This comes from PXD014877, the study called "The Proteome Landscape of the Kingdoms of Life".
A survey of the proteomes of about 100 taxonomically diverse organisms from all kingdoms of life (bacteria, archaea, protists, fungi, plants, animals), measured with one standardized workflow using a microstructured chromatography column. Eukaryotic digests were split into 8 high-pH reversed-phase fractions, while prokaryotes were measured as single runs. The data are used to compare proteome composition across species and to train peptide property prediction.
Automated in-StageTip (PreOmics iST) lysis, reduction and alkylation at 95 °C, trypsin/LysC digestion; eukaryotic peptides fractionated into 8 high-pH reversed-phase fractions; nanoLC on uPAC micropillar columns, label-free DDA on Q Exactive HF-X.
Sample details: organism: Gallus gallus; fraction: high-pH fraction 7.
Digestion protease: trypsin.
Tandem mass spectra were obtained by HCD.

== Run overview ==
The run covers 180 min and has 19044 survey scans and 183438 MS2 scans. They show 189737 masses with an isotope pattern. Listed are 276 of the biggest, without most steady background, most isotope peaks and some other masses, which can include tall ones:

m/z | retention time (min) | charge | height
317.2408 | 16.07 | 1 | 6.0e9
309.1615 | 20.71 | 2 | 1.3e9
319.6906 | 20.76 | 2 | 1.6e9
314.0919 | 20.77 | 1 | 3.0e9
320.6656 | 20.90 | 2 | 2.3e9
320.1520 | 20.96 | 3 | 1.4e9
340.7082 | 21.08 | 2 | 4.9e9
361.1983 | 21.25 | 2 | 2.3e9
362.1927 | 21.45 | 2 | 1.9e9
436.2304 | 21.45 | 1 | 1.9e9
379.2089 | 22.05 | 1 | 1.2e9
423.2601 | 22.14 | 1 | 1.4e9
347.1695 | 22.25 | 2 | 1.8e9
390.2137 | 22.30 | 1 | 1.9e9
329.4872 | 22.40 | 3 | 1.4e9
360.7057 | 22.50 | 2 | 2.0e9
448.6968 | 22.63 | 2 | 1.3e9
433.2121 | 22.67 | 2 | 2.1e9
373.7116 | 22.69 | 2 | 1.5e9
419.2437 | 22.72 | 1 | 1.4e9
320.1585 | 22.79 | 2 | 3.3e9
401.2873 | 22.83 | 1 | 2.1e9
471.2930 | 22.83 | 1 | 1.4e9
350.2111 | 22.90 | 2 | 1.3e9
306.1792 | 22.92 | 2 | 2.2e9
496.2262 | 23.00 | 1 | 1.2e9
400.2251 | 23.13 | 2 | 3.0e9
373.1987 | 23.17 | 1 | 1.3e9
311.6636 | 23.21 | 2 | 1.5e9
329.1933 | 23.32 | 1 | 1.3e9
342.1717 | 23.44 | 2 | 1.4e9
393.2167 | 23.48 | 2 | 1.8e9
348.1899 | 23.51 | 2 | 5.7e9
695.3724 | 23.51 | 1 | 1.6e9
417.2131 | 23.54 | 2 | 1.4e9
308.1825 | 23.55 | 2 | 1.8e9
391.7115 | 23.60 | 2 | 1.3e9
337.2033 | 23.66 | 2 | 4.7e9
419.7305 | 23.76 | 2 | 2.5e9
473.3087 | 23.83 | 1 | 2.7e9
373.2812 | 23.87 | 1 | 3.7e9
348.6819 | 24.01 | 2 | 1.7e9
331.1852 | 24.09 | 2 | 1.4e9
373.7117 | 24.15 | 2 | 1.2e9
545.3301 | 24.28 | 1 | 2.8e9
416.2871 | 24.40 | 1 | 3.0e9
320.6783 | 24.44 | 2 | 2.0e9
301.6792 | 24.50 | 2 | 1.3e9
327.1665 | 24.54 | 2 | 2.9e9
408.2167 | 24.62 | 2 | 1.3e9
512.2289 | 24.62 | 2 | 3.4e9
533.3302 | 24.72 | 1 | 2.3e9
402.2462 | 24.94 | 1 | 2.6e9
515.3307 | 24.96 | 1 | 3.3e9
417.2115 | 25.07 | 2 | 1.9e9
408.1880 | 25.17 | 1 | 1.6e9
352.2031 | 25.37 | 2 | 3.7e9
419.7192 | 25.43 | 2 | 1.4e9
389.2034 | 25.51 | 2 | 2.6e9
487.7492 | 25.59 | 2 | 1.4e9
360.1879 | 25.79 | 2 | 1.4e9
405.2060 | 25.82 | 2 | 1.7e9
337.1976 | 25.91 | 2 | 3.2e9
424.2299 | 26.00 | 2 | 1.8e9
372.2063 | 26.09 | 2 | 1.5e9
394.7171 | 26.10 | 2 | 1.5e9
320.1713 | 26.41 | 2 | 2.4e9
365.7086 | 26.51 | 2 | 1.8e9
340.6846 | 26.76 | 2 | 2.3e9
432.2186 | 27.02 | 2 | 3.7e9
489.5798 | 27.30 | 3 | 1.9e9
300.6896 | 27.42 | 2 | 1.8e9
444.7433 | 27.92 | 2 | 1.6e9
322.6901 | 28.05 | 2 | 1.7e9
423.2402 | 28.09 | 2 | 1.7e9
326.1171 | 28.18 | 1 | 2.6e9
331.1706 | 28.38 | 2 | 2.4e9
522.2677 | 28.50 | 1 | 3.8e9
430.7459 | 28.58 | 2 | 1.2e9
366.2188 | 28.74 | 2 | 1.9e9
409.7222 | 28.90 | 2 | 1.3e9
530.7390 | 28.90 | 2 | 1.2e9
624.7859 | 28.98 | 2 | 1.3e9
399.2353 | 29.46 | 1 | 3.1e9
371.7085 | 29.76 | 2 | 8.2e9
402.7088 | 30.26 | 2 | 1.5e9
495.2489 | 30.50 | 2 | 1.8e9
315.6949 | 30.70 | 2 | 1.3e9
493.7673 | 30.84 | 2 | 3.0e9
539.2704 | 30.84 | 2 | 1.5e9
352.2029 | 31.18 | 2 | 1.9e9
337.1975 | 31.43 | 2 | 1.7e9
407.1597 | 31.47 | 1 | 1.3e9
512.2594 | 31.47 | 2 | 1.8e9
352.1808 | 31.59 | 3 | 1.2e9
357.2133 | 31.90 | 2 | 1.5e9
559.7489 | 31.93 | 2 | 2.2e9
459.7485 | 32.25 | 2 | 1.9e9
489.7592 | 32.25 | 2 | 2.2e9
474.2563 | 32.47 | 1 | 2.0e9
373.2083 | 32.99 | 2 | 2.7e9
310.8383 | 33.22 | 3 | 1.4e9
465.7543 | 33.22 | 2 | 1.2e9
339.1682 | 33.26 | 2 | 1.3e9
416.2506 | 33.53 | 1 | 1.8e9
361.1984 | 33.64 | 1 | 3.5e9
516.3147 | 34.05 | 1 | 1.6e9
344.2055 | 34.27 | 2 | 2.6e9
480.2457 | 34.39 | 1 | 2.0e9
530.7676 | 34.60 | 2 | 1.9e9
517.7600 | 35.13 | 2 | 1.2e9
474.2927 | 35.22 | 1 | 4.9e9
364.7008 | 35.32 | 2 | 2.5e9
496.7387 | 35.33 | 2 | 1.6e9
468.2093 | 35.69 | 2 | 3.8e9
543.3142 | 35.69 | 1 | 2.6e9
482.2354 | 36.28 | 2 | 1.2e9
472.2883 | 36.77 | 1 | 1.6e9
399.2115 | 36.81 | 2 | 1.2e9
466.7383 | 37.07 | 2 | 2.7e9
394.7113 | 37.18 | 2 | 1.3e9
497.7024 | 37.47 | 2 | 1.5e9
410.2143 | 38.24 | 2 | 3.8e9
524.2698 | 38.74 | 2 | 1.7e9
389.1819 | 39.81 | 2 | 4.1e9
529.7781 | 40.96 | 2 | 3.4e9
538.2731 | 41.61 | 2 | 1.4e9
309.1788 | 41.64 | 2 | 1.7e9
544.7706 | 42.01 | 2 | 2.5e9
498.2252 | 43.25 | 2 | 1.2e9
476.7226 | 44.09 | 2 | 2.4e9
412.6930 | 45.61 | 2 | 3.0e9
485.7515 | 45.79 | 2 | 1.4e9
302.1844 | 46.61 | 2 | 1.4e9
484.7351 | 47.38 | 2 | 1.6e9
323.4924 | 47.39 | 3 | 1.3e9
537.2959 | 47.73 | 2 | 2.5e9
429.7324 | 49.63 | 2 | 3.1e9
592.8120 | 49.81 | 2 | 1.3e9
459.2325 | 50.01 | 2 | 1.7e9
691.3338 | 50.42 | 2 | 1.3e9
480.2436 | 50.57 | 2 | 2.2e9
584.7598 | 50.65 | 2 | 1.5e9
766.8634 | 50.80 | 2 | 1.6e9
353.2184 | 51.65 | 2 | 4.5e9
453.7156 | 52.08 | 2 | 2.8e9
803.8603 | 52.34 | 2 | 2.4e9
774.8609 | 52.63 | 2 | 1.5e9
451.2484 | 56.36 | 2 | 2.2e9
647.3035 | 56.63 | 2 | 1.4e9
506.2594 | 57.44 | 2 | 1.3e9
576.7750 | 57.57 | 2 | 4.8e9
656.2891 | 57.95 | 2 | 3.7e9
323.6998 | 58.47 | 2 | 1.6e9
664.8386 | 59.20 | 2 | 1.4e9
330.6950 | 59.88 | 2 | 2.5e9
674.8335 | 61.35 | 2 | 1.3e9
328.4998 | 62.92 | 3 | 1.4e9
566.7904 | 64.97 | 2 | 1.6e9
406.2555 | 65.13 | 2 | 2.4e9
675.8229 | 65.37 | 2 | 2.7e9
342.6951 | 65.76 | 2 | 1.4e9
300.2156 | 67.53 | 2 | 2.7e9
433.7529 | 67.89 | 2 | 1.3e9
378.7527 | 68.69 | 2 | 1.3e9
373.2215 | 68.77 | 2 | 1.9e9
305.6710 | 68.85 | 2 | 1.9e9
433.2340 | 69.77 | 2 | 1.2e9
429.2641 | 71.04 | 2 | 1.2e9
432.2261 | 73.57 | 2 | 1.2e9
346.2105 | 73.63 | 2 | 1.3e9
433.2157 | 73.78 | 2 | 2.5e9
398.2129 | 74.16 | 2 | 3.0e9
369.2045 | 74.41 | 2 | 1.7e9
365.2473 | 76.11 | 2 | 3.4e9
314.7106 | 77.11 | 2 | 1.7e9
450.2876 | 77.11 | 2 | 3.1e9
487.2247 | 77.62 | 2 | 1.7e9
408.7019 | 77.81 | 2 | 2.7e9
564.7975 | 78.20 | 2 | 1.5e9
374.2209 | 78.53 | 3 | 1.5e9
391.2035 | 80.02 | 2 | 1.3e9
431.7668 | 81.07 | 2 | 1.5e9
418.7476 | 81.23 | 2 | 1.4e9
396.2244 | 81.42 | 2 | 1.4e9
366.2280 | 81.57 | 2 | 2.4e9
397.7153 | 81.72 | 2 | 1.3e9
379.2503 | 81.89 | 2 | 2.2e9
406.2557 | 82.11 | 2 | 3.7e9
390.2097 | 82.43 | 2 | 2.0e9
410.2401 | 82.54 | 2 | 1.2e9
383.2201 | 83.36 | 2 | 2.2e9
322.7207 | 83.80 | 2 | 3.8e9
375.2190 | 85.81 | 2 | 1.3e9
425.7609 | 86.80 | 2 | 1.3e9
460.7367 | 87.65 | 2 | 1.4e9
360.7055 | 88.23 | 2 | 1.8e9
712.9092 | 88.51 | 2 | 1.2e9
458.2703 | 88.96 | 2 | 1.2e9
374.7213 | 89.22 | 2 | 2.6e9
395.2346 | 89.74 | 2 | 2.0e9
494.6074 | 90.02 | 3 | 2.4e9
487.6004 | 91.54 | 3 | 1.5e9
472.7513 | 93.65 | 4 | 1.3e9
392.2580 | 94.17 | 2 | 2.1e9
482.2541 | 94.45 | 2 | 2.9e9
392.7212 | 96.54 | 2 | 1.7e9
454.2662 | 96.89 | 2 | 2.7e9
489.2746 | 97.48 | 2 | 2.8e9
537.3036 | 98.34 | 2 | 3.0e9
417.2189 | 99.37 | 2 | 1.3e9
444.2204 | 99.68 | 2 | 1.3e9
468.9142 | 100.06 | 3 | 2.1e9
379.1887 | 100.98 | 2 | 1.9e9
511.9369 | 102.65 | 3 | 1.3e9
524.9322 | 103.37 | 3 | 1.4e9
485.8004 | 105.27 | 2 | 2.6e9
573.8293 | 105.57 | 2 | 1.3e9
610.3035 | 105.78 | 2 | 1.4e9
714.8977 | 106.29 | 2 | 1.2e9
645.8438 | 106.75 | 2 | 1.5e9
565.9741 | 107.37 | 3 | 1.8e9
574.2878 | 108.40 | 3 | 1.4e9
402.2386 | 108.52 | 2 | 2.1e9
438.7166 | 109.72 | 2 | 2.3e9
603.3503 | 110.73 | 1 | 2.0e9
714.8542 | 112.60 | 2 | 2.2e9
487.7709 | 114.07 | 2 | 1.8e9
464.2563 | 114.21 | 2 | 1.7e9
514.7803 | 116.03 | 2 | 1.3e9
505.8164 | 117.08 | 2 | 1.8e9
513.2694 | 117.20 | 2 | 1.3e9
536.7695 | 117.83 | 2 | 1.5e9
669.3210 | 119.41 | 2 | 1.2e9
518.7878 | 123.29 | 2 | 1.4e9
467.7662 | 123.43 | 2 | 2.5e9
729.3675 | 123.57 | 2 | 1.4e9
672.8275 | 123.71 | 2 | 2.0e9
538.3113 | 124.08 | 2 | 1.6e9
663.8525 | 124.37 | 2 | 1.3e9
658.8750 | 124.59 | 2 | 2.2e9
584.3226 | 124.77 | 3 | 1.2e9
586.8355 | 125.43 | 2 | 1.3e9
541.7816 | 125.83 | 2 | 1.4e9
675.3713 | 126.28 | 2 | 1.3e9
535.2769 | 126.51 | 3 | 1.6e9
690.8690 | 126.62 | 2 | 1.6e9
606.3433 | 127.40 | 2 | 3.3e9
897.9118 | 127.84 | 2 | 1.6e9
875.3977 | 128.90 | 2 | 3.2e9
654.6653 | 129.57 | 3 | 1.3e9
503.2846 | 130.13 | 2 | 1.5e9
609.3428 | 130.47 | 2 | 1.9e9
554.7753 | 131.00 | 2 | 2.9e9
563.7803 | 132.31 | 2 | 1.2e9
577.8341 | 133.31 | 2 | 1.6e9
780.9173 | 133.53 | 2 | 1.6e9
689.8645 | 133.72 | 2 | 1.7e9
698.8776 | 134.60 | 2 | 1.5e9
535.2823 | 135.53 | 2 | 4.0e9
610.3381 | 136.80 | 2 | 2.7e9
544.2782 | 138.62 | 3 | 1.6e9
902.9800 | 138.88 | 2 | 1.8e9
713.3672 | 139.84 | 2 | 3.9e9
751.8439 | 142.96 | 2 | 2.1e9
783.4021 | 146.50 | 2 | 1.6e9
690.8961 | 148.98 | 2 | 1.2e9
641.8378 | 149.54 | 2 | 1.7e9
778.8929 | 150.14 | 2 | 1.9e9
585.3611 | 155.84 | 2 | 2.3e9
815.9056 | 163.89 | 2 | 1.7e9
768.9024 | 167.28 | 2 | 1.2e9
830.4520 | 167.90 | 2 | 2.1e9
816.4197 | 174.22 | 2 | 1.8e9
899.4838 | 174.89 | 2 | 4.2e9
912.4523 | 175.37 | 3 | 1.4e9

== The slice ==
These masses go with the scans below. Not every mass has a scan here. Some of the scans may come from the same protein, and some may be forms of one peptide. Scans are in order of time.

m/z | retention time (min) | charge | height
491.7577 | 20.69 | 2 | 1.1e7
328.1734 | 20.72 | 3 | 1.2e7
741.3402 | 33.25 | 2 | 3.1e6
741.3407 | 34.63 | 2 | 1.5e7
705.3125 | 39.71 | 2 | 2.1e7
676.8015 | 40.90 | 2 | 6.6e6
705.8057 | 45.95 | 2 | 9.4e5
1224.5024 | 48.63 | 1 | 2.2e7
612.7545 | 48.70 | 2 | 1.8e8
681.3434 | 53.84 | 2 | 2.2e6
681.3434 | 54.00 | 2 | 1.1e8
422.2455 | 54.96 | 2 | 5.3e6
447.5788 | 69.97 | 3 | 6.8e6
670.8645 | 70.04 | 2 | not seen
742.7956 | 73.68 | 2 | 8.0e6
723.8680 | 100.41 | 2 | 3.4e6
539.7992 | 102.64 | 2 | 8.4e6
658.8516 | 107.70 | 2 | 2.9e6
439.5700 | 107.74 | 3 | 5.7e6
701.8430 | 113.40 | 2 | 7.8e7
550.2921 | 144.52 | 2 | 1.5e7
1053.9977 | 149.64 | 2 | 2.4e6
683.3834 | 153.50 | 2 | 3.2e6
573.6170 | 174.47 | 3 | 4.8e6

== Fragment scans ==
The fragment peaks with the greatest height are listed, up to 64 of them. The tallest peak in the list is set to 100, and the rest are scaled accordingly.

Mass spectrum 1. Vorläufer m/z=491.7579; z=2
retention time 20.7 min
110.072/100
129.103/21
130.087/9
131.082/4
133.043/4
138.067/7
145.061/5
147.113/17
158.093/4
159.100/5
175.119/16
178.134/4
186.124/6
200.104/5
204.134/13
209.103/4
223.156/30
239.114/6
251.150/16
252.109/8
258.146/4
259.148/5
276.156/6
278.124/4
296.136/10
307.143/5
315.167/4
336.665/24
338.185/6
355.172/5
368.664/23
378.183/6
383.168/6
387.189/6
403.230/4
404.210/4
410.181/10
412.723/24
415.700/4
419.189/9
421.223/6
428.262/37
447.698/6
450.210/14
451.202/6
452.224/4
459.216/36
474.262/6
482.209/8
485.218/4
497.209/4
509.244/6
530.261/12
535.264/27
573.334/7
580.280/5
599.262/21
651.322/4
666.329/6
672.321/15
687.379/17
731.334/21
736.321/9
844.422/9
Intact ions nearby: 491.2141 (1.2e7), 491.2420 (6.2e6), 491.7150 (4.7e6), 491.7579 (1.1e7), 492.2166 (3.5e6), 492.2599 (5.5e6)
Suggested sequence: SAHNVAAQGK [confident, 99%]
From: Rab GDP dissociation inhibitor (GDI1, A0A8V0XWE1)
Marked peaks:
mz,ion
110.072,imm H
412.723,y8 2+
129.103,y1-H2O
147.113,y1
687.379,y7
204.134,y2
296.136,b3
410.181,b4
130.087,y1-NH3
573.334,y6
509.244,b5
474.262,y5
186.124,y2-H2O
580.280,b6
278.124,b3-H2O
315.167,y3-NH3
403.230,y4
651.322,b7
131.082,a2
404.210,y8-NH3 2+

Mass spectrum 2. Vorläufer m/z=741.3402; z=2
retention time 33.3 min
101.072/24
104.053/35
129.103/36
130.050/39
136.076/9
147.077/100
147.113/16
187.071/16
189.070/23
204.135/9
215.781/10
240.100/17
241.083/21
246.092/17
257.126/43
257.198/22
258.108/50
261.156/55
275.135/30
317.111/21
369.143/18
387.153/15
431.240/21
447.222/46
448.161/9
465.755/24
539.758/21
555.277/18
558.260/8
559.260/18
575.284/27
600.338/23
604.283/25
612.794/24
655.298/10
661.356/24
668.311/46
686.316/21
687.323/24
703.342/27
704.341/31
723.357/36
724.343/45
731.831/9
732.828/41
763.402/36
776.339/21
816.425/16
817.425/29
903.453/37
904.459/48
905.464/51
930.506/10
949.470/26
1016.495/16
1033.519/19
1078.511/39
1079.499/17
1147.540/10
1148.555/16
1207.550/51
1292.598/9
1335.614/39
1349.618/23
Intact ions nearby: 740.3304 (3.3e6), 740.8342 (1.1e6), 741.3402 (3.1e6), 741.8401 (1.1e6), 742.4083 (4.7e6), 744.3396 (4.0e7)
Suggested sequence: KKN(deam)DIYGEEEQQ [fairly confident, 95%]
From: Rab GDP dissociation inhibitor (GDI1, A0A8V0XWE1)
Marked peaks:
mz,ion
147.077,y1
1207.550,b10
258.108,y2-NH3
668.311,b11 2+
257.126,y2-H2O
732.828,p-NH3 2+
1335.614,b11
1078.511,b9
130.050,y1-NH3
763.402,b6
275.135,y2
949.470,b8
604.283,b10 2+
101.072,imm Q
600.338,b5
257.198,b2
539.758,b9 2+
387.153,y3-NH3
136.076,imm Y

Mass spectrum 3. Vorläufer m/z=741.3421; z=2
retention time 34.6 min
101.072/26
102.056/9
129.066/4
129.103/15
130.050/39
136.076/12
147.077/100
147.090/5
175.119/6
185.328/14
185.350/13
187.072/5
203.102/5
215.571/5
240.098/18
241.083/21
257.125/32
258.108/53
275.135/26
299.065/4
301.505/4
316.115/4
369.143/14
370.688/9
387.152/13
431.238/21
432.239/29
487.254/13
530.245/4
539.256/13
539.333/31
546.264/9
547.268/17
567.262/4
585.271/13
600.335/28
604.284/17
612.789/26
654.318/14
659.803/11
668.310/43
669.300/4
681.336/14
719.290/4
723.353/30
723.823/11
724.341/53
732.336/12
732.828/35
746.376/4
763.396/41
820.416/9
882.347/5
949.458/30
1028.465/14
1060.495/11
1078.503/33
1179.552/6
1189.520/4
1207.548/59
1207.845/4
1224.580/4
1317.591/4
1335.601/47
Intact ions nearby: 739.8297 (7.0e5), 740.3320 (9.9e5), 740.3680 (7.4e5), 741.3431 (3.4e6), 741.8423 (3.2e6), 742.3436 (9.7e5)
Same precursor as scan 2. The peaks in common include that scan's b8, b9, b10, b10 2+, b11, b11 2+, y1 and y2.
Suggested sequence: KKN(deam)DIYGEEEQQ [leaning, 70%]
From: Rab GDP dissociation inhibitor (GDI1, A0A8V0XWE1), if the peptide is right
Marked peaks:
mz,ion
147.077,y1
1207.548,b10
258.108,y2-NH3
1335.601,b11
668.310,b11 2+
763.396,b6
130.050,y1-NH3
732.828,p-NH3 2+
1078.503,b9
257.125,y2-H2O
949.458,b8
600.335,b5
275.135,y2
101.072,imm Q
604.284,b10 2+
387.152,y3-NH3
487.254,b4
732.336,p-H2O 2+
136.076,imm Y
659.803,b11-NH3 2+
1060.495,b9-H2O
102.056,imm E
820.416,b7
1179.552,a10
187.072,internal GE
882.347,y7
129.066,y1-H2O
1189.520,b10-H2O
1317.591,b11-H2O
746.376,b6-NH3
316.115,internal GEE
719.290,y6

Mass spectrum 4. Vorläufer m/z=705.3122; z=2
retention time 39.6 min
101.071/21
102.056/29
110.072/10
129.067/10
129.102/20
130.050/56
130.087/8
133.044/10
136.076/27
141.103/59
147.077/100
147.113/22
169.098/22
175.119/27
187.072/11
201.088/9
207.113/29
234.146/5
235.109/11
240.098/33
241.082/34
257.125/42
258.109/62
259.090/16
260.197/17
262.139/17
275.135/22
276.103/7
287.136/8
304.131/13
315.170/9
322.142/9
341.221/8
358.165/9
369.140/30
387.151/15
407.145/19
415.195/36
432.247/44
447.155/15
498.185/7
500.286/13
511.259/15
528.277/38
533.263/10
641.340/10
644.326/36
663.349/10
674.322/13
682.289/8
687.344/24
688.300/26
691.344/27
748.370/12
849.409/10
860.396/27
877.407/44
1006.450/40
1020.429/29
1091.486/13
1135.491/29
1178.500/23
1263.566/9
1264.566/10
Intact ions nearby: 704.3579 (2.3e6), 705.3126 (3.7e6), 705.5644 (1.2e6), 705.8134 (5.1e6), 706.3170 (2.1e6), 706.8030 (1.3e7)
Suggested sequence: K(cam)NDIYGEEEQQ [tentative, 45%]; or (cam)-KNDIYGEEEQQ [doubtful, 15%]; or KND(cam)IYGEEEQQ [doubtful, 10%]
From: Rab GDP dissociation inhibitor (GDI1, A0A8V0XWE1), if the peptide is right
Marked peaks (first sequence):
mz,ion
147.077,y1
258.109,y2-NH3
130.050,y1-NH3
877.407,b7
257.125,y2-H2O
1006.450,b8
528.277,b4
415.195,b3
1135.491,b9
102.056,imm E
136.076,imm Y
691.344,b5
275.135,y2
101.071,imm Q
511.259,b4-NH3
387.151,y3-NH3
500.286,a4
674.322,b5-NH3
748.370,b6
129.067,y1-H2O
849.409,a7
663.349,a5
1264.566,b10 isotope
1263.566,b10

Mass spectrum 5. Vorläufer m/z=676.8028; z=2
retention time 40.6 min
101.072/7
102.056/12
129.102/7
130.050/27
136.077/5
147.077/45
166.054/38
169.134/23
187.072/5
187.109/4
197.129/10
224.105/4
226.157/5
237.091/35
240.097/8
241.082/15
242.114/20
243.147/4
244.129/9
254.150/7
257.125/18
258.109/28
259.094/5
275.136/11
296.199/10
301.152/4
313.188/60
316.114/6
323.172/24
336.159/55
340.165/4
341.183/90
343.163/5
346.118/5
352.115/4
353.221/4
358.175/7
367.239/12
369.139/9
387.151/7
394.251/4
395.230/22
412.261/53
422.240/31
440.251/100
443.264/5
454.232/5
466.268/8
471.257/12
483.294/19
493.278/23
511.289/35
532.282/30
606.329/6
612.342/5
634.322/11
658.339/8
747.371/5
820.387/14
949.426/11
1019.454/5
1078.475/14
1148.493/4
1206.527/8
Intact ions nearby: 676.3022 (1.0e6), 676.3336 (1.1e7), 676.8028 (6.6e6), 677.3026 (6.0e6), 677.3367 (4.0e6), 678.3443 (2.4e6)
Relative to scan 2, this peptide measures about 129.07 Da lighter. Recurring here: that scan's y1 and y2. Moved by the same mass: scan 2's b5 to 471.257 (b4 here), b6 to 634.322 (b5 here), b8 to 820.387 (b7 here), b9 to 949.426 (b8 here), b10 to 1078.475 (b9 here).
Suggested sequence: KNDIYGEEEQQ [confident, 99%]
From: Rab GDP dissociation inhibitor (GDI1, A0A8V0XWE1)
Marked peaks:
mz,ion
147.077,y1
258.109,y2-NH3
130.050,y1-NH3
257.125,y2-H2O
1078.475,b9
820.387,b7
102.056,imm E
471.257,b4
634.322,b5
949.426,b8
275.136,y2
1206.527,b10
101.072,imm Q
358.175,b3
387.151,y3-NH3
606.329,a5
443.264,a4
454.232,b4-NH3
136.077,imm Y
243.147,b2
340.165,b3-H2O

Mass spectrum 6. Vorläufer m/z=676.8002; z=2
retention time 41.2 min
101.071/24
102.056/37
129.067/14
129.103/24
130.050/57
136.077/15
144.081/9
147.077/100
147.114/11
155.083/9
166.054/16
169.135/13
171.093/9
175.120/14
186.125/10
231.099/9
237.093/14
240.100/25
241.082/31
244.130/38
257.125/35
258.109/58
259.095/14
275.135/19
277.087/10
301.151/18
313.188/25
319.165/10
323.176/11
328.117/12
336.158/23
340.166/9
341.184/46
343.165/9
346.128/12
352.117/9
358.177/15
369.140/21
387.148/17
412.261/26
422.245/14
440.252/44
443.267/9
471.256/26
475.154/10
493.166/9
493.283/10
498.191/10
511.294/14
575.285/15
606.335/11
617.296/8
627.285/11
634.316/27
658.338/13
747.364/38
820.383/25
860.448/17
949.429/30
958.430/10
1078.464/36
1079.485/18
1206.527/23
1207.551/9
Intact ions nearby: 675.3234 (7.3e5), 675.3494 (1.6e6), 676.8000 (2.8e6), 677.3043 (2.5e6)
Same precursor as scan 5. Recurring here: that scan's b4, b5, b7, b8, b9, b10, y1 and y2.
Suggested sequence: KNDIYGEEEQQ [confident, 99%]
From: Rab GDP dissociation inhibitor (GDI1, A0A8V0XWE1)
Marked peaks:
mz,ion
147.077,y1
258.109,y2-NH3
130.050,y1-NH3
102.056,imm E
1078.464,b9
257.125,y2-H2O
949.429,b8
634.316,b5
471.256,b4
820.383,b7
101.071,imm Q
1206.527,b10
275.135,y2
387.148,y3-NH3
358.177,b3
136.077,imm Y
129.067,y1-H2O
340.166,b3-H2O
617.296,b5-NH3

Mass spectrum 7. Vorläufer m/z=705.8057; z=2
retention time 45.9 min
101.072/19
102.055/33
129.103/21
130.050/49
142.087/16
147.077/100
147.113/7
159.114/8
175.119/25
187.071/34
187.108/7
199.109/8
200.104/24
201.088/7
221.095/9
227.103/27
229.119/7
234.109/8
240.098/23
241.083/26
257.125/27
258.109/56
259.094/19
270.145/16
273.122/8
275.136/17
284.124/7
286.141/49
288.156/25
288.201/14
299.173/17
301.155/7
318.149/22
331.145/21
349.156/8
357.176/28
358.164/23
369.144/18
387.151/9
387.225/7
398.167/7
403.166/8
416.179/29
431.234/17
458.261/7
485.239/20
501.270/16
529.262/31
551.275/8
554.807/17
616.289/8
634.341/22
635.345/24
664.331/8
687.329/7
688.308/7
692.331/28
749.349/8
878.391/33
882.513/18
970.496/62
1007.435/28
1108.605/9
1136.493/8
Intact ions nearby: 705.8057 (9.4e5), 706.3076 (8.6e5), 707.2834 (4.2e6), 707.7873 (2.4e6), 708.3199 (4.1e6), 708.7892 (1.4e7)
Relative to scan 5, this peptide measures about 58.01 Da heavier. Shared peaks include scan 5's y1 and y2. Shifted by that mass: that scan's b2 to 301.155, b3 to 416.179, b4 to 529.262, b5 to 692.331, b7 to 878.391.
Suggested sequence: K(cm)NDIYGEEEQQ [leaning, 75%]
From: Rab GDP dissociation inhibitor (GDI1, A0A8V0XWE1), if the peptide is right
Marked peaks:
mz,ion
147.077,y1
258.109,y2-NH3
130.050,y1-NH3
878.391,b7
102.055,imm E
529.262,b4
416.179,b3
692.331,b5
1007.435,b8
257.125,y2-H2O
101.072,imm Q
275.136,y2
501.270,a4
387.151,y3-NH3
749.349,b6
159.114,a1
664.331,a5
398.167,b3-H2O
301.155,b2
284.124,b2-NH3

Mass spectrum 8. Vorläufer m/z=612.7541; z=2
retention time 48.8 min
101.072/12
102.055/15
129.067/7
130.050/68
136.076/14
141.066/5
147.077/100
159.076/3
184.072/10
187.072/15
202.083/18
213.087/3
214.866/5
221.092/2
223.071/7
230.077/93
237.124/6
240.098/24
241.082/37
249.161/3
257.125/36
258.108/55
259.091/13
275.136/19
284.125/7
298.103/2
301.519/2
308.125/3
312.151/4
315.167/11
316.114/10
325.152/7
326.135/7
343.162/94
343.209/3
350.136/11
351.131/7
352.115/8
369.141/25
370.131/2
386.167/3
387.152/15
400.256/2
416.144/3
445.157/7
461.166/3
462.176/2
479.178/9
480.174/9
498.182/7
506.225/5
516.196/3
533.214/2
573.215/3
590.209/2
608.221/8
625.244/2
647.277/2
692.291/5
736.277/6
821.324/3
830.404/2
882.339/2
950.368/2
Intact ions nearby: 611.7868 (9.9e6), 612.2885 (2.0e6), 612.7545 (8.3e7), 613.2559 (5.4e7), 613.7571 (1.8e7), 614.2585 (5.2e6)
Against scan 6, the neutral mass is about 128.09 Da lighter. The peaks in common include scan 6's y1 and y2. Shifted by that mass: scan 6's b3 to 230.077 (b2 here), b4 to 343.162 (b3 here), b5 to 506.225 (b4 here), b7 to 692.291 (b6 here), b8 to 821.324 (b7 here).
Suggested sequence: NDIYGEEEQQ [confident, 99%]
From: Rab GDP dissociation inhibitor (GDI1, A0A8V0XWE1)
Marked peaks:
mz,ion
147.077,y1
343.162,b3
230.077,b2
130.050,y1-NH3
258.108,y2-NH3
241.082,internal EE-H2O
257.125,y2-H2O
275.136,y2
202.083,a2
387.152,y3-NH3
187.072,internal GE
102.055,imm E
136.076,imm Y
259.091,internal EE
101.072,imm Q
315.167,a3
350.136,internal YGE
316.114,internal GEE
479.178,internal YGEE
129.067,y1-H2O
325.152,b3-H2O
326.135,b3-NH3
445.157,internal GEEE
506.225,b4
692.291,b6
821.324,b7
159.076,internal GE-CO
516.196,y4-NH3
386.167,y3-H2O
882.339,y7
221.092,internal YG
298.103,internal GEE-H2O
533.214,y4
950.368,b8

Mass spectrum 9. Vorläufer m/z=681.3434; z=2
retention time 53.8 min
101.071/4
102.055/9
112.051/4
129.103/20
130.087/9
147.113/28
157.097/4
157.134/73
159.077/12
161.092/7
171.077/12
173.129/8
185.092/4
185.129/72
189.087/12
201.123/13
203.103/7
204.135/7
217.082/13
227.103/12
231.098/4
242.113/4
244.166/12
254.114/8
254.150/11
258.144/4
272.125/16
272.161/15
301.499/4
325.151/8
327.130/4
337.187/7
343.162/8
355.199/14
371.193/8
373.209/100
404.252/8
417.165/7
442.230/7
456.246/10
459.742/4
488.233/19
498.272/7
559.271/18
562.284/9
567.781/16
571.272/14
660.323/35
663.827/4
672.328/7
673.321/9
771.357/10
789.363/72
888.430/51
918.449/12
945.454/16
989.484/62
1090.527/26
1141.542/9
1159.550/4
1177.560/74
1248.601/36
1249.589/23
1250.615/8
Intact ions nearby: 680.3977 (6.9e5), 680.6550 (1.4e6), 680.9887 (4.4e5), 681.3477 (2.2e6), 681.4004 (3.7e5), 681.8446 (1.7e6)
Suggested sequence: IASTTVETADPEK [confident, 99%]
From: Rab GDP dissociation inhibitor (GDI1, A0A8V0XWE1)
Marked peaks:
mz,ion
373.209,b4
1177.560,y11
157.134,a2
789.363,y7
185.129,b2
989.484,b10
888.430,y8
1248.601,y12
660.323,y6
147.113,y1
1090.527,y10
129.103,y1-H2O
488.233,y4
559.271,y5
272.161,b3
355.199,b4-H2O
201.123,internal TV
227.103,internal PE
189.087,internal ST
159.077,internal AS
244.166,a3
171.077,internal ST-H2O
254.150,b3-H2O
771.357,y7-H2O
456.246,b5-H2O
102.055,imm E
130.087,y1-NH3
173.129,internal TV-CO
417.165,internal ETAD
203.103,internal TT
161.092,internal ST-CO
231.098,internal ET
258.144,y2-H2O
185.092,internal TT-H2O
1159.550,y11-H2O

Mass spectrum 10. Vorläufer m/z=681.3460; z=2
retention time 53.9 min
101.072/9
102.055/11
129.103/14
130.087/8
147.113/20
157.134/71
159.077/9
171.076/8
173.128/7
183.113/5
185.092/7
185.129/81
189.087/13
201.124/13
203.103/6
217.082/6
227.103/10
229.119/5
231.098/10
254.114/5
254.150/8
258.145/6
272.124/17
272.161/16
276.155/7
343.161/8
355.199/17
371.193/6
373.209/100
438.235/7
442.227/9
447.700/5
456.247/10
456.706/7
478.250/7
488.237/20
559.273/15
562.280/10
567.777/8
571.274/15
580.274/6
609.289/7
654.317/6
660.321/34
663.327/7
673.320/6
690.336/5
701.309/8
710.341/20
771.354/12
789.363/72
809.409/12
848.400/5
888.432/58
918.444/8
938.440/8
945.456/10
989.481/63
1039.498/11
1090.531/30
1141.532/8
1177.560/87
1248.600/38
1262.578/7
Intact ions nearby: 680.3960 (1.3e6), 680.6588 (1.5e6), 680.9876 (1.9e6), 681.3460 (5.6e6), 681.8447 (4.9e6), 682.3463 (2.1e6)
The same precursor as scan 9 and at about the same time. Recurring here: that scan's y4, y5, y6, y7, y8, y10, y11 and y12.
Suggested sequence: IASTTVETADPEK [confident, 99%]
From: Rab GDP dissociation inhibitor (GDI1, A0A8V0XWE1)
Marked peaks:
mz,ion
373.209,b4
1177.560,y11
185.129,b2
789.363,y7
157.134,a2
989.481,b10
888.432,y8
1248.600,y12
660.321,y6
1090.531,y10
488.237,y4
147.113,y1
355.199,b4-H2O
272.161,b3
559.273,y5
129.103,y1-H2O
201.124,internal TV
189.087,internal ST
771.354,y7-H2O
102.055,imm E
231.098,internal ET
456.247,b5-H2O
227.103,internal PE
159.077,internal AS
171.076,internal ST-H2O
130.087,y1-NH3
254.150,b3-H2O
276.155,y2
173.128,internal TV-CO
185.092,internal TT-H2O
203.103,internal TT
580.274,y11-H2O 2+
258.145,y2-H2O
229.119,internal VE
183.113,internal TV-H2O

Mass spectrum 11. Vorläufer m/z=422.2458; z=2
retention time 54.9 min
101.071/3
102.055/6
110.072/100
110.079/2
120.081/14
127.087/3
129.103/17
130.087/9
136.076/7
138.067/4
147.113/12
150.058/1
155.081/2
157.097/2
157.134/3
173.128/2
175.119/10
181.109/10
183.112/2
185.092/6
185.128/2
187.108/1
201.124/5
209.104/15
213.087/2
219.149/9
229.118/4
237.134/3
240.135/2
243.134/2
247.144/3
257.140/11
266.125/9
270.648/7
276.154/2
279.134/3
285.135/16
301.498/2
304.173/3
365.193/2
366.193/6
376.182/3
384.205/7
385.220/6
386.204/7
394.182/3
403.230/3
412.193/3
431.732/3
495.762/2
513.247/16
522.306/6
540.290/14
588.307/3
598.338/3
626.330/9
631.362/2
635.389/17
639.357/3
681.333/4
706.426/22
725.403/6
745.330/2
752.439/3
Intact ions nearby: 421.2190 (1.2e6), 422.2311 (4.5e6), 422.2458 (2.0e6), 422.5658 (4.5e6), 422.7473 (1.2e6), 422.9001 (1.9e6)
Suggested sequence: HALALYR [tentative, 60%]; or HALYLAR [doubtful, 30%]
From: Rab GDP dissociation inhibitor (GDI1, A0A8V0XWE1) (or a close relative), if the peptide is right
Marked peaks (first sequence):
mz,ion
110.072,imm H
706.426,y6
635.389,y5
209.104,b2
175.119,y1
181.109,a2
136.076,imm Y
522.306,y4

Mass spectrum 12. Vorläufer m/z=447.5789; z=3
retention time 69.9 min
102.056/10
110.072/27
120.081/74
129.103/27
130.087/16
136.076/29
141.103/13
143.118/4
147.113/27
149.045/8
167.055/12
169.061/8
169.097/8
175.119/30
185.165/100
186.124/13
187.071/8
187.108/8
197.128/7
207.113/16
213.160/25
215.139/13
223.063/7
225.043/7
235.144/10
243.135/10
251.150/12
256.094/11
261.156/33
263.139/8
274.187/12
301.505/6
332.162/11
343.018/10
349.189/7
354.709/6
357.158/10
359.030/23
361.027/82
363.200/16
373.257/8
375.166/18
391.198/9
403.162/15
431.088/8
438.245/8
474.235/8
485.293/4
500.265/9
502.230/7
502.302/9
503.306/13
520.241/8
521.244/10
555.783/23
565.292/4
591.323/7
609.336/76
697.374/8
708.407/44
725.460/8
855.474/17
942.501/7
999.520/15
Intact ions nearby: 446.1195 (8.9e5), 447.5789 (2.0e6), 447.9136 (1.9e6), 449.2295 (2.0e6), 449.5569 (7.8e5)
Suggested sequence: VIEGSFVYK(cam)GGK [leaning, 75%]
From: Rab GDP dissociation inhibitor (GDI1, A0A8V0XWE1), if the peptide is right
Marked peaks:
mz,ion
185.165,a2
609.336,y5
120.081,imm F
708.407,y6
261.156,y3
136.076,imm Y
147.113,y1
129.103,y1-H2O
213.160,b2
555.783,y10-H2O 2+
855.474,y7
130.087,y1-NH3
999.520,y9
186.124,y2-H2O
215.139,internal IE-CO
235.144,internal VY-CO
243.135,internal IE
102.056,imm E
391.198,internal GSFV
500.265,y9 2+
263.139,internal VY
169.061,internal EG-H2O
187.108,y2-NH3
187.071,internal EG
942.501,y8
349.189,internal YK(cam)
354.709,y6 2+

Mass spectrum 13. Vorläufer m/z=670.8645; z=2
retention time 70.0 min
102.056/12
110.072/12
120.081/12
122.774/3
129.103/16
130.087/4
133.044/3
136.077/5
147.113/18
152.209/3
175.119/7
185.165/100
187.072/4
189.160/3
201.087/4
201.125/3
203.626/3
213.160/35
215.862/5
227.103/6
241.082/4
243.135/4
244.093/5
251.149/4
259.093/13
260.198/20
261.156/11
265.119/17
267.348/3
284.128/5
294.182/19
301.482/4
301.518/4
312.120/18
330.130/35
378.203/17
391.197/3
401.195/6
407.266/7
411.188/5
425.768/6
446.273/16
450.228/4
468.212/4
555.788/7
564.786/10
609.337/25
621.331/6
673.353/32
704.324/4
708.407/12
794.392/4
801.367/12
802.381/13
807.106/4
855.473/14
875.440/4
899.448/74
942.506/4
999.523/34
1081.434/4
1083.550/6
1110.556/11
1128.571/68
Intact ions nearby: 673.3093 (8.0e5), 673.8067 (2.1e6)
Suggested sequence: VIEGSFVYK(cam)GGK [leaning, 75%]
From: Rab GDP dissociation inhibitor (GDI1, A0A8V0XWE1), if the peptide is right
Marked peaks:
mz,ion
185.165,a2
1128.571,y10
213.160,b2
999.523,y9
609.337,y5
147.113,y1
129.103,y1-H2O
446.273,y4
855.473,y7
708.407,y6
102.056,imm E
120.081,imm F
261.156,y3
1110.556,y10-H2O
564.786,y10 2+
555.788,y10-H2O 2+
621.331,y11 2+
136.077,imm Y
130.087,y1-NH3
243.135,internal IE
942.506,y8
187.072,internal EG
391.197,internal GSFV

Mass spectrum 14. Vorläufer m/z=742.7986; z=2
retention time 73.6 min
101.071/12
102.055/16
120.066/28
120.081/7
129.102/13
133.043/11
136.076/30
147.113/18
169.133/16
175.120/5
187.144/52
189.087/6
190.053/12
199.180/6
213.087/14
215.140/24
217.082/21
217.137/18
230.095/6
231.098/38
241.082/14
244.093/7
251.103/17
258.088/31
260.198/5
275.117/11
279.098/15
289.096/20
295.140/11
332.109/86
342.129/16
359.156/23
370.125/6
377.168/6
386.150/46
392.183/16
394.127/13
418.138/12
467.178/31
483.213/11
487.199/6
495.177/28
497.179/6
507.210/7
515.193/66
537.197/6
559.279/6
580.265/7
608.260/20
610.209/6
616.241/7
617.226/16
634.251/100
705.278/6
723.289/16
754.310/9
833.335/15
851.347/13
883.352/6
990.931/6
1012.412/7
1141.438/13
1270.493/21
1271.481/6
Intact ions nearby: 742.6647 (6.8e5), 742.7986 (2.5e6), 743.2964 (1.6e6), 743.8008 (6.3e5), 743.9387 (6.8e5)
Suggested sequence: TDDYLDQPC(cam)QET [confident, 99%]
From: Rab GDP dissociation inhibitor (GDI1, A0A8V0XWE1)
Marked peaks:
mz,ion
634.251,y5
332.109,b3
515.193,internal PC(cam)QE
386.150,internal QPC(cam)
231.098,y2-H2O
467.178,a4
136.076,imm Y
120.066,y1
495.177,b4
359.156,y3-H2O
217.082,b2
289.096,internal C(cam)Q
608.260,b5
251.103,internal DY-CO
723.289,b6
617.226,y5-NH3
392.183,internal DYL
102.055,y1-H2O
279.098,internal DY
833.335,b7-H2O
851.347,b7
394.127,internal DDY
418.138,internal C(cam)QE
101.071,imm Q
133.043,imm C(cam)
244.093,internal DQ
580.265,a5
507.210,internal DDYL
616.241,y5-H2O
189.087,a2
377.168,y3
537.197,y4
705.278,b6-H2O

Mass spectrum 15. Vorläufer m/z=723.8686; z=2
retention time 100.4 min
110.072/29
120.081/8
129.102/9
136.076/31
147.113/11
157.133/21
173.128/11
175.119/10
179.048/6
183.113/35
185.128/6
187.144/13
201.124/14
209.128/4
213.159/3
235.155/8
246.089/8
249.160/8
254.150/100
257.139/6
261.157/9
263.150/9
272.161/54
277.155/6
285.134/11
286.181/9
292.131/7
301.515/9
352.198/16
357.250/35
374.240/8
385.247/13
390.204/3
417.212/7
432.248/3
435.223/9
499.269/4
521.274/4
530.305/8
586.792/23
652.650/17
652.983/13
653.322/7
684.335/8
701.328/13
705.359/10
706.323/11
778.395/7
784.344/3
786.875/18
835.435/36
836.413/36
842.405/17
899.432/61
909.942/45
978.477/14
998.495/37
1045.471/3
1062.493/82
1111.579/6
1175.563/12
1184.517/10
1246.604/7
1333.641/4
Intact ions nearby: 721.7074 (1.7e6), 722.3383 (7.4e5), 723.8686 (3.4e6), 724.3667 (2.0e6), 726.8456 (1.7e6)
Suggested sequence: LSAIYGGTYM(ox)LNK [confident, 99%]
From: Rab GDP dissociation inhibitor (GDI1, A0A8V0XWE1) (or a close relative)
Marked peaks:
mz,ion
254.150,b3-H2O
1062.493,y9
899.432,y8
272.161,b3
998.495,y9-CH4SO
835.435,y8-CH4SO
183.113,b2-H2O
357.250,a4
136.076,imm Y
157.133,internal AI-CO
842.405,y7
201.124,b2
385.247,b4
1175.563,y10
147.113,y1
173.128,a2
435.223,internal SAIY
129.102,y1-H2O
261.157,y2
374.240,y3
249.160,internal IY-CO
530.305,b5-H2O
684.335,y5
1246.604,y11
1111.579,y10-CH4SO
185.128,internal AI
277.155,internal IY
521.274,y4
1333.641,y12
1045.471,y9-NH3

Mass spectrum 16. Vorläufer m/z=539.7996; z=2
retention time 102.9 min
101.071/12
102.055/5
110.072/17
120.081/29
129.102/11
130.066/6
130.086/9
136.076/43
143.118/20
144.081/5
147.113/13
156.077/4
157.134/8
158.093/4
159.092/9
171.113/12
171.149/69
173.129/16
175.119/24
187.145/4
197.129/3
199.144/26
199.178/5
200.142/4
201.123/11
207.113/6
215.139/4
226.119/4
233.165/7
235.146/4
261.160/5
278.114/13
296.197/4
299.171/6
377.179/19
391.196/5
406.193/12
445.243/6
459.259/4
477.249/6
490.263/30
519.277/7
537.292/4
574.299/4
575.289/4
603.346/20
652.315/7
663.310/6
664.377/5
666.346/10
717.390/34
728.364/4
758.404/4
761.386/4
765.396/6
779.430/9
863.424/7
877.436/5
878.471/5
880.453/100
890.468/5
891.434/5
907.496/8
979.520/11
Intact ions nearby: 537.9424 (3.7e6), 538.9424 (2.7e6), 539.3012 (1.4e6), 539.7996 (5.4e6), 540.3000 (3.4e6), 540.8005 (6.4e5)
Suggested sequence: VVYNLLSDR [confident, 99%]
From: RING-type E3 ubiquitin transferase (RAD18, A0A8V0Z470)
Marked peaks:
mz,ion
880.453,y7
171.149,a2
136.076,imm Y
717.390,y6
490.263,y4
199.144,b2
175.119,y1
603.346,y5
377.179,y3
173.129,internal LS-CO
278.114,internal YN
201.123,internal LS
979.520,y8
863.424,y7-NH3
391.196,internal YNL
158.093,y1-NH3

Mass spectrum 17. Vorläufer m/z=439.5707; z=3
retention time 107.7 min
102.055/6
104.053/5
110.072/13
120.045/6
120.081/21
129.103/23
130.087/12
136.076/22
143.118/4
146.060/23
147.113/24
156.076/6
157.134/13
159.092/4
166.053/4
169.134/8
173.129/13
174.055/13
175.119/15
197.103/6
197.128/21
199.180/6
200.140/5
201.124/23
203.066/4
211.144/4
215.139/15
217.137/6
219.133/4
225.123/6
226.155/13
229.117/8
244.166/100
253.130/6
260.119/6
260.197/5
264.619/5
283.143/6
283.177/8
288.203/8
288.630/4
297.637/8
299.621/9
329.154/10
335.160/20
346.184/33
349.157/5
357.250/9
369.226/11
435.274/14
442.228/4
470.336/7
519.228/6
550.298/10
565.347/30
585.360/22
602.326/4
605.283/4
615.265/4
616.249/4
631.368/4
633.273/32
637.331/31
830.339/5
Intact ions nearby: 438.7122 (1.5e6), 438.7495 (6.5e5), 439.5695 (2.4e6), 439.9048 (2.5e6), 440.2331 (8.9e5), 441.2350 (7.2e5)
Suggested sequence: GRDW(kyn)NVDLIPK [fairly confident, 90%]
From: Rab GDP dissociation inhibitor (GDI1, A0A8V0XWE1) (or a close relative)
Marked peaks:
mz,ion
244.166,y2
633.273,b5
147.113,y1
129.103,y1-H2O
585.360,y5
226.155,y2-H2O
130.087,y1-NH3
329.154,b3
357.250,y3
470.336,y4
197.103,b2-NH3
260.119,b4 2+
519.228,b4
156.076,b3-H2O 2+
830.339,b7-NH3
605.283,a5
616.249,b5-NH3
615.265,b5-H2O
159.092,imm W
442.228,internal NVDL

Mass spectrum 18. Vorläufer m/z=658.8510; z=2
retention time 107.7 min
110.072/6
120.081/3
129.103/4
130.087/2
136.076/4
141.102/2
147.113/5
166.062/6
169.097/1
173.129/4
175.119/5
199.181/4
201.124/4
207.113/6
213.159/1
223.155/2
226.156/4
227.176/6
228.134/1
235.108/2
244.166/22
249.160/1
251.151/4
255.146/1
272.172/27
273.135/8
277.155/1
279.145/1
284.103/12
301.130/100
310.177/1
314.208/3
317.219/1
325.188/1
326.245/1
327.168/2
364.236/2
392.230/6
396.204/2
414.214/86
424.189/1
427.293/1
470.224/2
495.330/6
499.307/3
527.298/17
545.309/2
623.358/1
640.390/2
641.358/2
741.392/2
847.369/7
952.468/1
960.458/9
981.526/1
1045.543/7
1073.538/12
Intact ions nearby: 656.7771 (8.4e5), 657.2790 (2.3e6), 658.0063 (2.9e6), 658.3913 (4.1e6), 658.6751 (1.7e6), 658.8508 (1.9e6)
Suggested sequence: GRDW(kyn)NVDLIPK [doubtful, 35%]
From: Rab GDP dissociation inhibitor (GDI1, A0A8V0XWE1) (or a close relative), if the peptide is right
Marked peaks:
mz,ion
244.166,y2
1073.538,b9
960.458,b8
847.369,b7
1045.543,a9
147.113,y1
129.103,y1-H2O
226.156,y2-H2O
130.087,y1-NH3
424.189,b7 2+

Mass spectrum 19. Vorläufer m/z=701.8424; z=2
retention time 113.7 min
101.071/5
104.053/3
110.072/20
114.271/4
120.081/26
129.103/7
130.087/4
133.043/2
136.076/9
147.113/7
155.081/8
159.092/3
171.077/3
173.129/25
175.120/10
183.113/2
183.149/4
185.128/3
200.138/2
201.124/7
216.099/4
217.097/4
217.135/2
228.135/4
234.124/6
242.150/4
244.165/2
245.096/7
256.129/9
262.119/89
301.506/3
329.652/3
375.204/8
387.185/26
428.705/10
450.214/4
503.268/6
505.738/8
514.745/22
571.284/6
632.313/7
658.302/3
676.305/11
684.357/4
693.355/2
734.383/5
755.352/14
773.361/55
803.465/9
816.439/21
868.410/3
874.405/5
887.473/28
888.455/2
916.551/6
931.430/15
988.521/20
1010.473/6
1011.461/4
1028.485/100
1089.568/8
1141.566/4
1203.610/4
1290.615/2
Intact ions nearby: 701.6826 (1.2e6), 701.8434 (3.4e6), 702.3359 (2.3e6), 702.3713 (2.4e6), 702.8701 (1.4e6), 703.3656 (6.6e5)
Suggested sequence: FNLPGTPPESMGR [confident, 99%]
From: Rab GDP dissociation inhibitor (GDI1, A0A8V0XWE1)
Marked peaks:
mz,ion
1028.485,y10
262.119,b2
773.361,y7
120.081,imm F
387.185,y7 2+
514.745,y10 2+
931.430,y9
755.352,y7-H2O
676.305,y6
175.120,y1
428.705,y8-H2O 2+
256.129,internal PGT
375.204,b3
155.081,internal PG
505.738,y10-H2O 2+
245.096,b2-NH3
1010.473,y10-H2O
234.124,a2
571.284,y11 2+
874.405,y8
1141.566,y11
1011.461,y10-NH3
450.214,y4
228.135,internal NL
658.302,y6-H2O
329.652,y6-H2O 2+
104.053,imm M
200.138,internal NL-CO

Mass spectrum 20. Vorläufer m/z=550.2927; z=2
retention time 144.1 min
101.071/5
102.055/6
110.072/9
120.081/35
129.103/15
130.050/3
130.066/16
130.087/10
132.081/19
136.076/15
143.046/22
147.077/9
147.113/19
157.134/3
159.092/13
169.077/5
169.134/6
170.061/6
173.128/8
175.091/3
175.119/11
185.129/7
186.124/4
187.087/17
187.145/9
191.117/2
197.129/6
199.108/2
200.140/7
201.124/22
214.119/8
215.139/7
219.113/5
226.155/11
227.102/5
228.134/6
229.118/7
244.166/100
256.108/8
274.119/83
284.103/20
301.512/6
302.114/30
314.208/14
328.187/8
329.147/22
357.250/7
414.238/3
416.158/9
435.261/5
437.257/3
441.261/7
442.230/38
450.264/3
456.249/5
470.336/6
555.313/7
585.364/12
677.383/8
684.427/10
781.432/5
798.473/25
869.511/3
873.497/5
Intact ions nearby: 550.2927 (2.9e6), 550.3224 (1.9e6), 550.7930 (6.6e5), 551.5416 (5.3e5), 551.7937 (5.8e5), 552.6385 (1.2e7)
Compared with scan 17, this peptide measures about 217.12 Da lighter. The peaks in common include scan 17's y1, y2, y3, y4 and y5. Moved by the same mass: that scan's b4 to 302.114 (b2 here), b5 to 416.158 (b3 here).
Suggested sequence: DWNVDLIPK [confident, 99%]
From: Rab GDP dissociation inhibitor (GDI1, A0A8V0XWE1) (or a close relative)
Marked peaks:
mz,ion
244.166,y2
274.119,a2
442.230,internal NVDL
302.114,b2
798.473,y7
329.147,internal NVD
201.124,internal DL-CO
284.103,b2-H2O
147.113,y1
129.103,y1-H2O
159.092,imm W
585.364,y5
226.155,y2-H2O
684.427,y6
130.087,y1-NH3
416.158,b3
214.119,internal NV
328.187,internal VDL
357.250,y3
229.118,internal DL
470.336,y4
186.124,internal NV-CO

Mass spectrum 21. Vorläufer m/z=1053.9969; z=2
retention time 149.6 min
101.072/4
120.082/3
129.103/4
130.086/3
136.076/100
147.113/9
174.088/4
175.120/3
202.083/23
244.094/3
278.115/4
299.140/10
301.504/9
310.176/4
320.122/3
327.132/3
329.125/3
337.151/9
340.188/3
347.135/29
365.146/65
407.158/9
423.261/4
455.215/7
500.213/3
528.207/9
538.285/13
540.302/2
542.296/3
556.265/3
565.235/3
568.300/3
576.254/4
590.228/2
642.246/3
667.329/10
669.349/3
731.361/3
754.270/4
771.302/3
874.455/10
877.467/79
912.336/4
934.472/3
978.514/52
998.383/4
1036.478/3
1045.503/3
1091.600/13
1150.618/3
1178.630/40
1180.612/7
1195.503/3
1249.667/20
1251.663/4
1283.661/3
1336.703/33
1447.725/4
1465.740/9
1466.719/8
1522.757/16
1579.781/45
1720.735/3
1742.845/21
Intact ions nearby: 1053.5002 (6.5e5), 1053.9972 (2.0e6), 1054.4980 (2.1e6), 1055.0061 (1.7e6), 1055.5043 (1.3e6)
Suggested sequence: NSYYGGESASITPLEDLYK [confident, 99%]
From: Rab GDP dissociation inhibitor (GDI1, A0A8V0XWE1)
Marked peaks:
mz,ion
136.076,imm Y
877.467,y7
365.146,b3
978.514,y8
1579.781,y15
1178.630,y10
1336.703,y12
347.135,b3-H2O
202.083,b2
1742.845,y16
1249.667,y11
1522.757,y14
1091.600,y9
538.285,y4
299.140,internal YY-CO
667.329,y5
337.151,a3
147.113,y1
407.158,internal YGGE
528.207,b4
1465.740,y13
455.215,internal PLED
174.088,a2
310.176,y2
754.270,b7-NH3
129.103,y1-H2O
998.383,b10-H2O
1447.725,y13-H2O
912.336,b9-NH3
423.261,y3
278.115,internal YGG
327.132,internal YY
731.361,internal PLEDLY
130.086,y1-NH3
500.213,a4
568.300,internal PLEDL
340.188,internal PLE
771.302,b7
642.246,b6
244.094,internal GGE

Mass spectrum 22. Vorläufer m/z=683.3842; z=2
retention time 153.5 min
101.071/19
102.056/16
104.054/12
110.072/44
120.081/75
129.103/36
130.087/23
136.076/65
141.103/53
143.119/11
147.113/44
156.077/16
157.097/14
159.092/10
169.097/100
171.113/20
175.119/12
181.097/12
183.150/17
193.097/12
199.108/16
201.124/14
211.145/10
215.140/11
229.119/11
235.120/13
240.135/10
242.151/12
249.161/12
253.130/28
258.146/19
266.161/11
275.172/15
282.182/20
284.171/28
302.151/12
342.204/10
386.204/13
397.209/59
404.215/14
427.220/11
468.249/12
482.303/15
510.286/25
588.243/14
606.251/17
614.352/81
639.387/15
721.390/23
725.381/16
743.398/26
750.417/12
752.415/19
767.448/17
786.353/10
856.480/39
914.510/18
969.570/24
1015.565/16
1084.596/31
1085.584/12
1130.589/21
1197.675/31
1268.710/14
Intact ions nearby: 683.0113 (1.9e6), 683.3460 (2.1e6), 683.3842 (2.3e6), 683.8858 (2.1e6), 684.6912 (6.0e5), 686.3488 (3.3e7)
Suggested sequence: PALDLLEPIEQK [confident, 99%]
From: Rab GDP dissociation inhibitor (GDI1, A0A8V0XWE1)
Marked peaks:
mz,ion
169.097,b2
614.352,y5
397.209,b4
141.103,a2
147.113,y1
856.480,y7
129.103,y1-H2O
1197.675,y10
1084.596,y9
743.398,y6
969.570,y8
130.087,y1-NH3
282.182,b3
101.071,imm Q
258.146,y2-NH3
752.415,b7
183.150,internal PI-CO
725.381,y6-H2O
102.056,imm E
275.172,y2
1268.710,y11
201.124,internal LD-CO
404.215,y3
386.204,y3-H2O
468.249,internal PIEQ
229.119,internal LD
211.145,internal PI
342.204,internal LDL

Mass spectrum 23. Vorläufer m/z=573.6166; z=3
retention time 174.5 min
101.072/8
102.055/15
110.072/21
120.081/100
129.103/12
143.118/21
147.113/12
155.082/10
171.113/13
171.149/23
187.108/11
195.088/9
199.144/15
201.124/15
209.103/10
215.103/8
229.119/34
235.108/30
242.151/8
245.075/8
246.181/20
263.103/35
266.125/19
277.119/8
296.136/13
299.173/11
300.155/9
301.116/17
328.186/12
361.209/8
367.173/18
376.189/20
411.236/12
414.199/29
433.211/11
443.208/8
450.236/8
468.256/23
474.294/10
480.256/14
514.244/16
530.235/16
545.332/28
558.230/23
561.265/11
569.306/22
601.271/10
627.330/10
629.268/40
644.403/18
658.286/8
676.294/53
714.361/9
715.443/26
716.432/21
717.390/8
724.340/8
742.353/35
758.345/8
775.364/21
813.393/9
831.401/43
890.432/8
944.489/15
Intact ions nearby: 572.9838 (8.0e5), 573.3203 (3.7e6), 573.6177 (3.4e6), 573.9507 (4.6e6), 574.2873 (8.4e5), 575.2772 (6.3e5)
Suggested sequence: FDLGQDVIDFTGHALA [confident, 99%]
From: Rab GDP dissociation inhibitor (GDI1, A0A8V0XWE1) (or a close relative)
Marked peaks:
mz,ion
120.081,imm F
676.294,b6
831.401,y8
263.103,b2
235.108,a2
414.199,internal DLGQ
468.256,y5
569.306,y6
775.364,b7
110.072,imm H
376.189,b3
266.125,internal GHA
367.173,internal TGHA
301.116,internal GQD
944.489,y9
296.136,internal TGH
411.236,y4
328.186,internal DVI
561.265,b5
433.211,b4
299.173,internal LGQ
813.393,y8-H2O
101.072,imm Q
443.208,internal FTGH
758.345,b7-NH3
658.286,b6-H2O

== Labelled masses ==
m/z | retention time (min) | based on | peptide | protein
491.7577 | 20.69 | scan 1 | SAHNVAAQGK | GDI1
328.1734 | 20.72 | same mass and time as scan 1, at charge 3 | SAHNVAAQGK | GDI1
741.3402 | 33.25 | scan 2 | KKN(deam)DIYGEEEQQ | GDI1
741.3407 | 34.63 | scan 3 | KKN(deam)DIYGEEEQQ (uncertain) | GDI1, if the peptide is right
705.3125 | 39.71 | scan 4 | K(cam)NDIYGEEEQQ (only a guess) | GDI1, if the peptide is right
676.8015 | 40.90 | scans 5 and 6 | KNDIYGEEEQQ | GDI1
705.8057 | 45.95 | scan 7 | K(cm)NDIYGEEEQQ (uncertain) | GDI1, if the peptide is right
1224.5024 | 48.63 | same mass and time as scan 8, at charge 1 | NDIYGEEEQQ | GDI1
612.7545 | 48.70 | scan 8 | NDIYGEEEQQ | GDI1
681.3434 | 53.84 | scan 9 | IASTTVETADPEK | GDI1
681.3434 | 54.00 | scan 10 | IASTTVETADPEK | GDI1
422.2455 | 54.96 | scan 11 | HALALYR (uncertain) | GDI1 (or a close relative), if the peptide is right
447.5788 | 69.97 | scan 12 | VIEGSFVYK(cam)GGK (uncertain) | GDI1, if the peptide is right
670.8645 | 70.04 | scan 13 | VIEGSFVYK(cam)GGK (uncertain) | GDI1, if the peptide is right
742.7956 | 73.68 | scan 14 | TDDYLDQPC(cam)QET | GDI1
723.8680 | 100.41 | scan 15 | LSAIYGGTYM(ox)LNK | GDI1 (or a close relative)
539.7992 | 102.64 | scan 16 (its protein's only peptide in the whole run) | VVYNLLSDR | RAD18 (rests on one peptide)
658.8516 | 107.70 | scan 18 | GRDW(kyn)NVDLIPK (only a guess) | GDI1 (or a close relative), if the peptide is right
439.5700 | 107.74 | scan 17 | GRDW(kyn)NVDLIPK | GDI1 (or a close relative)
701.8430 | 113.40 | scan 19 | FNLPGTPPESMGR | GDI1
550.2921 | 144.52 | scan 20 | DWNVDLIPK | GDI1 (or a close relative)
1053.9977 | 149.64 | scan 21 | NSYYGGESASITPLEDLYK | GDI1
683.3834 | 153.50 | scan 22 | PALDLLEPIEQK | GDI1
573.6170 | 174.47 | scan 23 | FDLGQDVIDFTGHALA | GDI1 (or a close relative)

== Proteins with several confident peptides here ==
- Scans 1, 2, 5, 6, 8, 9, 10, 14, 15, 17, 19, 20, 21, 22 and 23: 13 peptides of Rab GDP dissociation inhibitor (GDI1, A0A8V0XWE1). These scans cover residues 36-54, 56-79, 175-190, 194-205, 241-253, 380-389, 393-405, 409-420 and 478-489 of its 489 residues. 4 of the peptides could also come from a close relative. Scans 3, 4, 7, 11, 12, 13 and 18 may belong here too.